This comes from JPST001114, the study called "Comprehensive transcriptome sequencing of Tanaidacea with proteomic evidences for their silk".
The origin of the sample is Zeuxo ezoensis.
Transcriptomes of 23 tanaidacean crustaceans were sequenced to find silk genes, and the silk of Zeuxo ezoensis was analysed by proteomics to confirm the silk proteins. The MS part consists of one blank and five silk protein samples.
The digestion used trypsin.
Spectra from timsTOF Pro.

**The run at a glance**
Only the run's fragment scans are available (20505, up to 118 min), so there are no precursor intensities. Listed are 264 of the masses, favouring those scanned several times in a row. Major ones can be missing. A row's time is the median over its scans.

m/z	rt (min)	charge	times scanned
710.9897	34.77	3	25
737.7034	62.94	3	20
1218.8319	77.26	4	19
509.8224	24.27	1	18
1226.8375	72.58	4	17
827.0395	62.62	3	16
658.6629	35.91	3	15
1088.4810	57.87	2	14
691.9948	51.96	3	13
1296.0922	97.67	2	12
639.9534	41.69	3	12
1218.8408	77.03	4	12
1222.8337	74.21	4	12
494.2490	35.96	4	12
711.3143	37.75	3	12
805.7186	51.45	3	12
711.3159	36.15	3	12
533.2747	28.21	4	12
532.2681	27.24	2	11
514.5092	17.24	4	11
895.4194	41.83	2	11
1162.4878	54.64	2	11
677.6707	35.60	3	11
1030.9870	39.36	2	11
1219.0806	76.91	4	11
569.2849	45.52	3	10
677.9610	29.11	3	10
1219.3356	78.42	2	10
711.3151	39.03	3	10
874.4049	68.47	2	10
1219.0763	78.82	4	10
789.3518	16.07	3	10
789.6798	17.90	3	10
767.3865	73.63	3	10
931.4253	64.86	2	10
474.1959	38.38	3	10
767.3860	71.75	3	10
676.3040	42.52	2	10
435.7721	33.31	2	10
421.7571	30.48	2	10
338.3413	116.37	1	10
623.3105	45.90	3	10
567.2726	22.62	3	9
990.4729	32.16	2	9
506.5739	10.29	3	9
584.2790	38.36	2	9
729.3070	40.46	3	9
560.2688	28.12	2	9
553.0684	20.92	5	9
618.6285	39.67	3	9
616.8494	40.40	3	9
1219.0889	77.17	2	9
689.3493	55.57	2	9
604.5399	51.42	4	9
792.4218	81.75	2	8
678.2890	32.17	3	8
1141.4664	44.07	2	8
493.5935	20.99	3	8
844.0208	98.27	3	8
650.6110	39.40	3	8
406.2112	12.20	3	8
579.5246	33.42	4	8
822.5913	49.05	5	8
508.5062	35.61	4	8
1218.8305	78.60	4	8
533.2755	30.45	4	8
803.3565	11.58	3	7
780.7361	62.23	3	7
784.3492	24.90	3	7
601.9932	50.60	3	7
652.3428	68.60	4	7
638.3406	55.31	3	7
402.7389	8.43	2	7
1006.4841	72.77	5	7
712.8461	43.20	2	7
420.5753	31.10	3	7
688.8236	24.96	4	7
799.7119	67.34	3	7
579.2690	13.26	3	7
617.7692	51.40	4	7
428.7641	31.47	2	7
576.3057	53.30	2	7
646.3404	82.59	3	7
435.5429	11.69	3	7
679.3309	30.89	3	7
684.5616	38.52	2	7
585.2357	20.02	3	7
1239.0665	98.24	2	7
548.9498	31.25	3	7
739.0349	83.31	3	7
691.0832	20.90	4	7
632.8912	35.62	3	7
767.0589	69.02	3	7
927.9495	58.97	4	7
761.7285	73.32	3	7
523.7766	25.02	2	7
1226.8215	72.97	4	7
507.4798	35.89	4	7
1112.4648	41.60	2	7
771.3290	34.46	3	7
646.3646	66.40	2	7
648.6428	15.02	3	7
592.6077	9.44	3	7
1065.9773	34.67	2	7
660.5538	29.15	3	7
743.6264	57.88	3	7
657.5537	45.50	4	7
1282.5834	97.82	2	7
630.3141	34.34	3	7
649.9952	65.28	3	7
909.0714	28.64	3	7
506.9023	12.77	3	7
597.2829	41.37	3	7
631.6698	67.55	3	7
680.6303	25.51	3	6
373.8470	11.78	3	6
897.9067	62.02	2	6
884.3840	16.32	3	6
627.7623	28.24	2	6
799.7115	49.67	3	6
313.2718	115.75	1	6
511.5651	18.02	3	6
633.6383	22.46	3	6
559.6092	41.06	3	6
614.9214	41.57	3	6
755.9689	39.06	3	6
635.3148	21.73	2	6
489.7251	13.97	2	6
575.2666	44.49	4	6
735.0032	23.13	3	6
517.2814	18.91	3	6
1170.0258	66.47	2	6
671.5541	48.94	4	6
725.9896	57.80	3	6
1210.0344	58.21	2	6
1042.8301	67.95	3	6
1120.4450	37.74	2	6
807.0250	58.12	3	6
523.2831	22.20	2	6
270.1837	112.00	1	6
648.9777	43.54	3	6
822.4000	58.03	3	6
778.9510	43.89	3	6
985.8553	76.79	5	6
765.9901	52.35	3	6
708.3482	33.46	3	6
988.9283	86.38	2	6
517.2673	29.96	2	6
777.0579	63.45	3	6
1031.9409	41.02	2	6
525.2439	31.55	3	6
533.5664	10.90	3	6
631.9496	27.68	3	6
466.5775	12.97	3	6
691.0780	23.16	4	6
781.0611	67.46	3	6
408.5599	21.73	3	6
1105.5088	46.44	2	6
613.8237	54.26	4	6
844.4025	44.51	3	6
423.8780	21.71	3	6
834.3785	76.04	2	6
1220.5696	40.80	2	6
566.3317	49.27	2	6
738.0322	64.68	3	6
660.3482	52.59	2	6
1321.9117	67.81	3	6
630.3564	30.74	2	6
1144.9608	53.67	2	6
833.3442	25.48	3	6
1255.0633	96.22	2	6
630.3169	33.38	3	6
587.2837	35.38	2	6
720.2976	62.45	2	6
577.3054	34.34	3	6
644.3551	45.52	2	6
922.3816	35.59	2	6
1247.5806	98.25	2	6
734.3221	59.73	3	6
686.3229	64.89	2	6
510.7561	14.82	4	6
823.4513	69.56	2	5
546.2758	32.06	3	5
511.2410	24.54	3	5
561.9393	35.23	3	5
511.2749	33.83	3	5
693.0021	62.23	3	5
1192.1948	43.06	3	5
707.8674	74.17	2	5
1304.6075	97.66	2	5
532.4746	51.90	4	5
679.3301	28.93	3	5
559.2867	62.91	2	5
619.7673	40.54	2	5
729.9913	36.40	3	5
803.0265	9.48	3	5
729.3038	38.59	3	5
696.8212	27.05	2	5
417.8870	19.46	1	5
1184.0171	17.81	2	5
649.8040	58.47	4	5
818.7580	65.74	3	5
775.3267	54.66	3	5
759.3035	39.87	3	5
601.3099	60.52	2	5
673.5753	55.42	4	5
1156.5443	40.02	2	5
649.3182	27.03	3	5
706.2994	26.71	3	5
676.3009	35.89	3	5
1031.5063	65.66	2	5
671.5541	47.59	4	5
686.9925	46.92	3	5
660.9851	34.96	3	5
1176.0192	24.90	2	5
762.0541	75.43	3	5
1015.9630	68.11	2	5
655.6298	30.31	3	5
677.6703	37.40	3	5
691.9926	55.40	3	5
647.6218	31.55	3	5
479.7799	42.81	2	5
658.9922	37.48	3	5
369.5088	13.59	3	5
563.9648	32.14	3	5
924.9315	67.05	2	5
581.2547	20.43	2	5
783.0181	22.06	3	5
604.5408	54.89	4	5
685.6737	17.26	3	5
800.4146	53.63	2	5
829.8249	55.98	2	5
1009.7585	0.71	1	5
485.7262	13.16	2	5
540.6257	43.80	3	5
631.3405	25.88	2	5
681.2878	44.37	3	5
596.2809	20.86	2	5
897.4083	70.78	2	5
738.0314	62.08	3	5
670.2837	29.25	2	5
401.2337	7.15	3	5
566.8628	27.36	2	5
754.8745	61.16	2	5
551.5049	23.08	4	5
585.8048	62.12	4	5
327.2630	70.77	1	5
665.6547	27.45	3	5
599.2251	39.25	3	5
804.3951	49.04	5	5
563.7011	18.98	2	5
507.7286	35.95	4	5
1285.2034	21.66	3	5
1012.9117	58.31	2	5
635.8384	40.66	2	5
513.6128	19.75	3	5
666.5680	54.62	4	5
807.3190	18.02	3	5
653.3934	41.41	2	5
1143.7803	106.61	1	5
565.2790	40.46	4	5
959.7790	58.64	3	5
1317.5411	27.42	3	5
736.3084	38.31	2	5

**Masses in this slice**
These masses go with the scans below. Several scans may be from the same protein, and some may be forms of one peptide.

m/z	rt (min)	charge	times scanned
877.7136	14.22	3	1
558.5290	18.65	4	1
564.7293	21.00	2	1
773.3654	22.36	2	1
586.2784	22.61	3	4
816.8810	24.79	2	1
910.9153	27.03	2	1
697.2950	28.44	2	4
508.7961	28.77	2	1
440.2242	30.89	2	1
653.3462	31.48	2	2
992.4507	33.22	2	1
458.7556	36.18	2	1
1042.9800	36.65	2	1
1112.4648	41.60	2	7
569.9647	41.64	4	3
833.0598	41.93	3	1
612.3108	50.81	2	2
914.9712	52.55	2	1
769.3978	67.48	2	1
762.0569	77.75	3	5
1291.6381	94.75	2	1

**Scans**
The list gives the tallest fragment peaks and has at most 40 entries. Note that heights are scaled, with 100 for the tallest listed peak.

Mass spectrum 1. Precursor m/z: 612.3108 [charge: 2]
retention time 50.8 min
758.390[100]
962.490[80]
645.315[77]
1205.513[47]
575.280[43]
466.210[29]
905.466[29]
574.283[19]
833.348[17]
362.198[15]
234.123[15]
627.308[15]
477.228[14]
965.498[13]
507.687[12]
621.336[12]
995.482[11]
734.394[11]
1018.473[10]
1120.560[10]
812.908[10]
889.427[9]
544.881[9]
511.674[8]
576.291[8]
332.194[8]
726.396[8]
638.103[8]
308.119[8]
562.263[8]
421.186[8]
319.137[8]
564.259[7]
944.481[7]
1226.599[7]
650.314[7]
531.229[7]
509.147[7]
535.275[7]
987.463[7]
Matches: unassigned

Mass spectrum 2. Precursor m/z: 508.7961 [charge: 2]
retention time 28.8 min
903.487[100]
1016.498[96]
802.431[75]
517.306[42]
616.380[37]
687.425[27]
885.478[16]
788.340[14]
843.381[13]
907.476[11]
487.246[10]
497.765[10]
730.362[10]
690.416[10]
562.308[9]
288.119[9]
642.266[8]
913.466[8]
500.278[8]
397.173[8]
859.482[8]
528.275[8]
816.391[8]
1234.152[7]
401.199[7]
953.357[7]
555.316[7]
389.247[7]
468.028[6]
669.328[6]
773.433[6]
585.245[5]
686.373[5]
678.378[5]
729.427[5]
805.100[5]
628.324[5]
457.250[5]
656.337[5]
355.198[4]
Matches: no reliable match

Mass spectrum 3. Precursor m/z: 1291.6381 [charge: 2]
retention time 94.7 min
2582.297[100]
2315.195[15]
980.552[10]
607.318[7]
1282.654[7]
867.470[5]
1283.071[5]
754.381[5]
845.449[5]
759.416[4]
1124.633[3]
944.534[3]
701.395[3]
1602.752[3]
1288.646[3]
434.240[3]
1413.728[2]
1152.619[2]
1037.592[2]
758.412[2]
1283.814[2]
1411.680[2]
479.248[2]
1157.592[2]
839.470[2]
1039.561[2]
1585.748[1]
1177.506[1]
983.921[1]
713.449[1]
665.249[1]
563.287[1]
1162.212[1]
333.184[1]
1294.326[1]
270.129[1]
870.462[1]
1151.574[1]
Matches: no reliable match

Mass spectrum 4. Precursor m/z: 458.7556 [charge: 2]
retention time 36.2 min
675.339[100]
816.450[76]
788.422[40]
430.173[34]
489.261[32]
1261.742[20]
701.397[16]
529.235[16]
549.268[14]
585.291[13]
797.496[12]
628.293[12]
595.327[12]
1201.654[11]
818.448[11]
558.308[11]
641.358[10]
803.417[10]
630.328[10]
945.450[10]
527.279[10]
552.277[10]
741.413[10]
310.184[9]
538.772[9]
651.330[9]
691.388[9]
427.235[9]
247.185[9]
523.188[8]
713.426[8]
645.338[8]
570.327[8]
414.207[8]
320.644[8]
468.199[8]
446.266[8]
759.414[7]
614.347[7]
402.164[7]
Matches: no peptide assigned

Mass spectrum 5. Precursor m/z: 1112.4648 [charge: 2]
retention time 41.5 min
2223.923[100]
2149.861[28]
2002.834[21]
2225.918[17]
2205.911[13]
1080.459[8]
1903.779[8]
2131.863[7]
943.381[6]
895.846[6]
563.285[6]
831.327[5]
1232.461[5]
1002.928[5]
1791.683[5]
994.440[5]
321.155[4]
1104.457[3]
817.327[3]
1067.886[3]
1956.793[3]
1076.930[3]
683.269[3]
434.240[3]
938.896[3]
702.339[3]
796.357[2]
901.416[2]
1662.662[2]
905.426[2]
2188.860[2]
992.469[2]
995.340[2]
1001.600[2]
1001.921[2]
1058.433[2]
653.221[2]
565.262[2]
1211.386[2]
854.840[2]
Matches: no reliable match

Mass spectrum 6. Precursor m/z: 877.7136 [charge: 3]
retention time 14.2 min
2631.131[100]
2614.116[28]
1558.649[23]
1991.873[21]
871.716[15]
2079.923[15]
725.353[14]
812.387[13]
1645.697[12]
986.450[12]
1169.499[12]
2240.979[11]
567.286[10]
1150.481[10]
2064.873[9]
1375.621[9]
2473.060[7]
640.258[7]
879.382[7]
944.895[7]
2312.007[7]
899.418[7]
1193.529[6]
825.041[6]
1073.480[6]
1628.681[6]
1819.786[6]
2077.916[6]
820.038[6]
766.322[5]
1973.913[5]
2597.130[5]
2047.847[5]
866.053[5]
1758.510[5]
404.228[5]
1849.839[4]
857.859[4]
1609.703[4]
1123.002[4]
Matches: {"SASGSYSGSRTGASSNTSSSSSAYAASR": "40%"}
Matched peaks: prec at 2631.13; b17 at 1558.65; y21 at 1991.87; prec-H2O+++ at 871.72; y7 at 725.35; y8 at 812.39; b18 at 1645.70; y10 at 986.45; b13 at 1169.50; y5 at 567.29; b23 at 2064.87; y14 at 1375.62; y26 at 2473.06; b7 at 640.26; b21-H2O++ at 944.90; y24-NH3 at 2312.01; y9 at 899.42; y25++ at 1193.53; y11 at 1073.48; b18-NH3 at 1628.68; b20 at 1819.79; y21-H2O at 1973.91; b23-NH3 at 2047.85; y4 at 404.23; b19-H2O++ at 857.86

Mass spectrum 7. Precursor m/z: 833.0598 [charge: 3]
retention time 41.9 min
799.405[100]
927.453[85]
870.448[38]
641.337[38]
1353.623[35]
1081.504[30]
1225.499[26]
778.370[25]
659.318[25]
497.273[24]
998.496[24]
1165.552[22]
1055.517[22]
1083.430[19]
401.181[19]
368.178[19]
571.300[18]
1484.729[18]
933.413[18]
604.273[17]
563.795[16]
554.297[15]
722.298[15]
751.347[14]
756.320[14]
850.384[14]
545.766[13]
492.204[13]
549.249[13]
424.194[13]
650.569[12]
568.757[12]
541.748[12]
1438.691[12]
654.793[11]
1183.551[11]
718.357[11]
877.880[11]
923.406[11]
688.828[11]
Matches: {"(+57.02)-VQQTYTSSFSGAGAGAGAGTSGPAGPR": "30%"}
Matched peaks: y9 at 799.41; y11 at 927.45; y10 at 870.45; y7 at 641.34; b13-H2O at 1353.62; b9-H2O at 1081.50; b6 at 778.37; b5-H2O at 659.32; y12 at 998.50; y15-H2O at 1165.55; y13 at 1055.52; y6 at 554.30

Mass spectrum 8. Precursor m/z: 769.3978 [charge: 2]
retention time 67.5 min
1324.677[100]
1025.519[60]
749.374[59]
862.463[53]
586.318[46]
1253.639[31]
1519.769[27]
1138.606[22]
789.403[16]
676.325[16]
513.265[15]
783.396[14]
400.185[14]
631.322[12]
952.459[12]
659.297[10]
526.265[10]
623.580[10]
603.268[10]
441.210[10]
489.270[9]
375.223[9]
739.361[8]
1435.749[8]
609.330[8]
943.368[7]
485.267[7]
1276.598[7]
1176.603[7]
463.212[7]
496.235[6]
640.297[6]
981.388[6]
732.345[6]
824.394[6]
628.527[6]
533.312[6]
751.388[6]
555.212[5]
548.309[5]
Matches: no reliable match

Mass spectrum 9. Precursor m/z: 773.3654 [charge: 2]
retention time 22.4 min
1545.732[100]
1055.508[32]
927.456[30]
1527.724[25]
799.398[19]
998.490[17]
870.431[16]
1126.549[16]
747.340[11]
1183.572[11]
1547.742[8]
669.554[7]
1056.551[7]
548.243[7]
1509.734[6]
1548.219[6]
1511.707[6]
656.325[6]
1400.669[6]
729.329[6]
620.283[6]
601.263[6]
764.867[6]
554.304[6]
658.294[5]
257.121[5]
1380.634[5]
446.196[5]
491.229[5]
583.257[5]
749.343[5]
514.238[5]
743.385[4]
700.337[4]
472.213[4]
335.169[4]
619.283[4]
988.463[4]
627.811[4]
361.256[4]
Matches: {"FSGAGAGAGAGTSGPAGPR": "99%"}
Matched peaks: prec at 1545.73; y13 at 1055.51; y11 at 927.46; y9 at 799.40; y12 at 998.49; y10 at 870.43; y14 at 1126.55; b10 at 747.34; y15 at 1183.57; b7 at 548.24; y17++ at 656.33; b10-H2O at 729.33; b8-H2O at 601.26; prec-NH3++ at 764.87; y6 at 554.30; b9-H2O at 658.29; int GAGA at 257.12; y18-H2O at 1380.63; b6 at 491.23; b8 at 619.28; y16++ at 627.81

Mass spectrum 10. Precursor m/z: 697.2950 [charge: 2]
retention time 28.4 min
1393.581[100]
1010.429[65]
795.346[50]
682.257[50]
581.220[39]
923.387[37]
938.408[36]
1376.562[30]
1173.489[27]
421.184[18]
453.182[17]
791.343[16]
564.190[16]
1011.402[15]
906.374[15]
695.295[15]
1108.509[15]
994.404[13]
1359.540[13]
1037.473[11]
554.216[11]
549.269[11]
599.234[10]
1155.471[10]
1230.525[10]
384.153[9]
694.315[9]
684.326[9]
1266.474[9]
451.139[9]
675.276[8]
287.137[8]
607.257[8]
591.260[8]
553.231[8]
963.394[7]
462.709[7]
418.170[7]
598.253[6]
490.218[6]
Matches: unidentified

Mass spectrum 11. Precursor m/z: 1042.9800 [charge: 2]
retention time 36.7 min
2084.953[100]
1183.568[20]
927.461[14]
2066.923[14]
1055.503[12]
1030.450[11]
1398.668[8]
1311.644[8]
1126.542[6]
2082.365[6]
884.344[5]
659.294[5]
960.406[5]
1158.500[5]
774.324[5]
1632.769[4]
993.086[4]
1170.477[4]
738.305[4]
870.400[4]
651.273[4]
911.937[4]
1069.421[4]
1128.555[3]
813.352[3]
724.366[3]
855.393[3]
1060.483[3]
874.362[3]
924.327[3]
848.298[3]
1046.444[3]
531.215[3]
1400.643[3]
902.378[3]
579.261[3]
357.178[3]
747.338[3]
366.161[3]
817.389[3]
Compared with scan 9, this peptide measures about 539.23 Da heavier. Shared peaks include scan 9's y11, y13, y14 and y15. Moved by the same mass: that scan's b6 to 1030.45 (b11 here), b8 to 1158.50 (b13 here).
Matches: {"TYTSSFSGAGAGAGAGTSGPAGPR": "90%"}
Matched peaks: prec at 2084.95; y15 at 1183.57; y11 at 927.46; y13 at 1055.50; b11 at 1030.45; y18 at 1398.67; y17 at 1311.64; y14 at 1126.54; b13 at 1158.50; b7 at 774.32; y20 at 1632.77; b8-H2O at 813.35; y8-H2O at 724.37; b9 at 902.38; b3 at 366.16

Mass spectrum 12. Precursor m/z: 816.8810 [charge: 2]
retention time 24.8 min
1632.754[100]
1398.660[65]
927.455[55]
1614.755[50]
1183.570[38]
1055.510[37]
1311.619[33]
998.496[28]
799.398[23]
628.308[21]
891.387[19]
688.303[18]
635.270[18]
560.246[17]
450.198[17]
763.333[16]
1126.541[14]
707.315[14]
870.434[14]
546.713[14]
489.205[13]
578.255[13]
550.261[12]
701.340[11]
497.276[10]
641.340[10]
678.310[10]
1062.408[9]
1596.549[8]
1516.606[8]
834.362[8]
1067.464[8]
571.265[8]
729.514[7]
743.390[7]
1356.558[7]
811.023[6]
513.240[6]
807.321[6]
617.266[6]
Compared with scan 9, the neutral mass is about 87.03 Da heavier. Recurring here: that scan's y9, y10, y11, y12, y13, y14 and y15. Moved by the same mass: scan 9's b6 to 578.26 (b7 here), b7 to 635.27 (b8 here), b10 to 834.36 (b11 here), y6 to 641.34 (y7 here).
Matches: {"SFSGAGAGAGAGTSGPAGPR": "99%"}
Matched peaks: prec at 1632.75; y18 at 1398.66; y11 at 927.46; y15 at 1183.57; y13 at 1055.51; y17 at 1311.62; y12 at 998.50; y9 at 799.40; b12 at 891.39; b9-H2O at 688.30; b8 at 635.27; b7-H2O at 560.25; b5 at 450.20; b10 at 763.33; y14 at 1126.54; y10 at 870.43; b6-H2O at 489.21; b7 at 578.26; y5 at 497.28; y7 at 641.34; b11 at 834.36; b8-H2O at 617.27

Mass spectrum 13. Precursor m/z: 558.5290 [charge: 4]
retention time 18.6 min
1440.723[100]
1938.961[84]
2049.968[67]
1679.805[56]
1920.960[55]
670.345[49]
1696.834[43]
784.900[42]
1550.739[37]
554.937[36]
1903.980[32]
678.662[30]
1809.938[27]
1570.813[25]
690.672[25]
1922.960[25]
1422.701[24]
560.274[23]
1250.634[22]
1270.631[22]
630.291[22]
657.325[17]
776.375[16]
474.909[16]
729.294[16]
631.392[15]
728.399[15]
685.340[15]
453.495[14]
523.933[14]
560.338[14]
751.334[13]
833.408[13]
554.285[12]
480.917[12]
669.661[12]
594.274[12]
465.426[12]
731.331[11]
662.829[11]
Matches: {"YEELQQTAGRHGDDLRNTK": "90%"}
Matched peaks: y13 at 1440.72; y17 at 1938.96; y15-NH3 at 1679.81; y17-H2O at 1920.96; y12++ at 670.35; y15 at 1696.83; y14++ at 784.90; y16 at 1809.94; y13-H2O at 1422.70; y11-H2O at 1250.63; b11++ at 657.33; y14-NH3++ at 776.38; y5 at 631.39; y6-H2O at 728.40; y13+++ at 480.92

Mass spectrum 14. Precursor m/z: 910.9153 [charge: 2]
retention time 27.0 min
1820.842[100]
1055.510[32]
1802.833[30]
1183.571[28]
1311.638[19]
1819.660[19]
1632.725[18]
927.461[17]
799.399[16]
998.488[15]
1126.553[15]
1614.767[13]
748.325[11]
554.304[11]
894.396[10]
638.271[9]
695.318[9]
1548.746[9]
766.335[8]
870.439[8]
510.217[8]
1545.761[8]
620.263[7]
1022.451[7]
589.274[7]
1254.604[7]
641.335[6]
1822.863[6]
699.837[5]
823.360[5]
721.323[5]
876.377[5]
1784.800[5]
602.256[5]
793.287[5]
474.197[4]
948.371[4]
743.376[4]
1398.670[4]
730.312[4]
Compared with scan 12, the neutral mass is about 188.07 Da heavier. The peaks in common include that scan's y10, y11, y12, y13, y14, y15, y17 and y18. Moved by the same mass: scan 12's b5 to 638.27 (b7 here), b7 to 766.34 (b9 here), b11 to 1022.45 (b13 here).
Matches: {"TSSFSGAGAGAGAGTSGPAGPR": "99%"}
Matched peaks: prec at 1820.84; y13 at 1055.51; y15 at 1183.57; y17 at 1311.64; y11 at 927.46; y9 at 799.40; y12 at 998.49; y14 at 1126.55; y20-H2O at 1614.77; b9-H2O at 748.33; y6 at 554.30; b11 at 894.40; b7 at 638.27; b9 at 766.34; y10 at 870.44; b5 at 510.22; b7-H2O at 620.26; b13 at 1022.45; y16 at 1254.60; y7 at 641.34; y18++ at 699.84; b10 at 823.36; b11-H2O at 876.38; y18 at 1398.67

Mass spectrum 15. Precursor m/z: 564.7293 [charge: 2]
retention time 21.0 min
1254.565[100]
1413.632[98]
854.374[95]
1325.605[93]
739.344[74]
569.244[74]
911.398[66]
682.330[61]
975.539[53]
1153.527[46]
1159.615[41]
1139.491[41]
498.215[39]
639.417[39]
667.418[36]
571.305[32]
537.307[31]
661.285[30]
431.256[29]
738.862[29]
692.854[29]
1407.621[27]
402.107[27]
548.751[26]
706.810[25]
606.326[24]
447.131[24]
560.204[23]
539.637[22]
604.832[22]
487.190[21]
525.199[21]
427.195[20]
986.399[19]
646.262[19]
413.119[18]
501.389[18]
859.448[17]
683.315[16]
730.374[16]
Matches: no confident match

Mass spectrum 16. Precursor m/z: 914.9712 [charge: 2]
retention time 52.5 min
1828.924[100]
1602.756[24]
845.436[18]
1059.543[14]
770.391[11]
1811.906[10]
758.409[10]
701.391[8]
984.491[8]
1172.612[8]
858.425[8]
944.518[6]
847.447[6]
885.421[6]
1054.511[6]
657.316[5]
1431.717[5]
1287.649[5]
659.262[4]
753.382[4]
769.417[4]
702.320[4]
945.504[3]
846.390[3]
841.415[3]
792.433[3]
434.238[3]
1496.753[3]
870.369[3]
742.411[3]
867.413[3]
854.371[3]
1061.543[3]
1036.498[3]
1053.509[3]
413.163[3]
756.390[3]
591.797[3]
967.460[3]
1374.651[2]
Matches: unknown

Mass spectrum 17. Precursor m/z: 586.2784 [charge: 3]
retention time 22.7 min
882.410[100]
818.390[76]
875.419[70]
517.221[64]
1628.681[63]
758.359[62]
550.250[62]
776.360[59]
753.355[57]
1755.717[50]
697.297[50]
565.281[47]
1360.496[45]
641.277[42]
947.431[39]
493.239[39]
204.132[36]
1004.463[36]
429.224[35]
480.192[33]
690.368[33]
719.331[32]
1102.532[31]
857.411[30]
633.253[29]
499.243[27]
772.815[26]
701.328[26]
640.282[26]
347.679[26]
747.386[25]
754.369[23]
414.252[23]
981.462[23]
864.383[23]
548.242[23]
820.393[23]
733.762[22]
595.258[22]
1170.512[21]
Matches: unidentified

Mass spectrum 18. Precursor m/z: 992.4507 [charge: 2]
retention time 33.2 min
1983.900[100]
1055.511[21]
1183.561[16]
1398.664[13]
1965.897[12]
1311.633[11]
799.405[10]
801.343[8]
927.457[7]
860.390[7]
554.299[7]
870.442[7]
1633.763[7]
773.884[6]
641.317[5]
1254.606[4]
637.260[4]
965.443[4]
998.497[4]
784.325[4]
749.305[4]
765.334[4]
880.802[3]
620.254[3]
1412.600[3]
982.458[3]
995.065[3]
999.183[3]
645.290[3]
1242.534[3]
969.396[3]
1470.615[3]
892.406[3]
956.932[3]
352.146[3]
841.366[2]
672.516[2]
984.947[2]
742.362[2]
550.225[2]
Relative to scan 11, this peptide measures about 101.06 Da lighter. The peaks in common include that scan's y11, y13, y15, y17 and y18.
Matches: {"YTSSFSGAGAGAGAGTSGPAGPR": "99%"}
Matched peaks: prec at 1983.90; y13 at 1055.51; y15 at 1183.56; y18 at 1398.66; y17 at 1311.63; y9 at 799.41; b8 at 801.34; y11 at 927.46; y21++ at 860.39; y6 at 554.30; y10 at 870.44; y16 at 1254.61; y12 at 998.50; b17-H2O at 1412.60; b15 at 1242.53; b3 at 352.15

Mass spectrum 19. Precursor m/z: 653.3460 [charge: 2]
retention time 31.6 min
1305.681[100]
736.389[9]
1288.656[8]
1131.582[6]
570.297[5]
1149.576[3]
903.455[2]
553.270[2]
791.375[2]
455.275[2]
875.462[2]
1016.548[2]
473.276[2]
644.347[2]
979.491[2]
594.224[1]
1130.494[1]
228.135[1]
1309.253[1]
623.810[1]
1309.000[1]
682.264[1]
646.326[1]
Matches: unidentified

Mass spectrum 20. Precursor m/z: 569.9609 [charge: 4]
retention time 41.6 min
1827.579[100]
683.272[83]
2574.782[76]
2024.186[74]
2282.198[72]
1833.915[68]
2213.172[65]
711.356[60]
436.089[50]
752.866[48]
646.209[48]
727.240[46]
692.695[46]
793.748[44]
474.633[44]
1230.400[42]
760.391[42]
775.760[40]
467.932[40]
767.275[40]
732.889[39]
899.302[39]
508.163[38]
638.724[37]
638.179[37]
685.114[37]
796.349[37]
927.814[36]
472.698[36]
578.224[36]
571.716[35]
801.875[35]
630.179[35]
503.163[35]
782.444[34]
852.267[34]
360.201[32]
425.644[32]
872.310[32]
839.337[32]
Matches: no reliable match

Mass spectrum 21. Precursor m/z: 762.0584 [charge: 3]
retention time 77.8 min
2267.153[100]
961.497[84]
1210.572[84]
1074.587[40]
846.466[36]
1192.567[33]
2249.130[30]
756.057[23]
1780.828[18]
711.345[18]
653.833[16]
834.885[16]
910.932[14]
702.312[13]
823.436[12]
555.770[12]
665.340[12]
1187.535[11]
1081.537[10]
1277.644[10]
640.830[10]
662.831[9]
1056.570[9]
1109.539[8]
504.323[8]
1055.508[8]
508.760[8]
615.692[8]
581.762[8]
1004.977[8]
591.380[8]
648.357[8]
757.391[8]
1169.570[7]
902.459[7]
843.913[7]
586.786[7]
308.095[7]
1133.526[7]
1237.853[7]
Matches: unknown

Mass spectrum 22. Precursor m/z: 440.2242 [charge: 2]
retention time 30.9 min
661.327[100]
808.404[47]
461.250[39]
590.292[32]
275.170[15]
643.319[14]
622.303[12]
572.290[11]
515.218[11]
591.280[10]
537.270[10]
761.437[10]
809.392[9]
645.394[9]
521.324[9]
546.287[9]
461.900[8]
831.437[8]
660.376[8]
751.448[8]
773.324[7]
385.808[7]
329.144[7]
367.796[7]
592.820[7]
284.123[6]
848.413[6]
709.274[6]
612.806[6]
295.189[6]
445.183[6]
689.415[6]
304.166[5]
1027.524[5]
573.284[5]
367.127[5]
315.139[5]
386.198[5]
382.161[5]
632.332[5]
Matches: unassigned

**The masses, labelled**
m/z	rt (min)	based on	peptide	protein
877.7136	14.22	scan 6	SASGSYSGSRTGASSNTSSSSSAYAASR (only a guess)	-
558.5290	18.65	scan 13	YEELQQTAGRHGDDLRNTK	KRT5 of Homo sapiens (or a close relative), a contaminant
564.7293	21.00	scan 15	unknown	-
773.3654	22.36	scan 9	FSGAGAGAGAGTSGPAGPR	Fibroin 1 (A0A8K1W2I3)
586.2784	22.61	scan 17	unknown	-
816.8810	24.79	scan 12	SFSGAGAGAGAGTSGPAGPR	Fibroin 1 (A0A8K1W2I3)
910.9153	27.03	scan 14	TSSFSGAGAGAGAGTSGPAGPR	Fibroin 1 (A0A8K1W2I3)
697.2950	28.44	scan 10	unknown	-
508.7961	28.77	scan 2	unknown	-
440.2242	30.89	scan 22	unknown	-
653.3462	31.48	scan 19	unknown	-
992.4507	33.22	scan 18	YTSSFSGAGAGAGAGTSGPAGPR	Fibroin 1 (A0A8K1W2I3)
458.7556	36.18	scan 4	unknown	-
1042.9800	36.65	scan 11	TYTSSFSGAGAGAGAGTSGPAGPR	Fibroin 1 (A0A8K1W2I3)
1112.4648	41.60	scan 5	unknown	-
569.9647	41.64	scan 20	unknown	-
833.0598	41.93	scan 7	(+57.02)-VQQTYTSSFSGAGAGAGAGTSGPAGPR (only a guess)	Fibroin 1 (A0A8K1W2I3), if the peptide is right
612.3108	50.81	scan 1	unknown	-
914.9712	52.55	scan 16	unknown	-
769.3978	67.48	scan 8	unknown	-
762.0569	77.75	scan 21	unknown	-
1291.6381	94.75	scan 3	unknown	-

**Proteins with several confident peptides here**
- Scans 9, 11, 12, 14 and 18: 5 peptides of Fibroin 1 (A0A8K1W2I3, Zeuxo ezoensis). These scans cover residues 515-538 of its 1730 residues. Scan 7 may belong here too.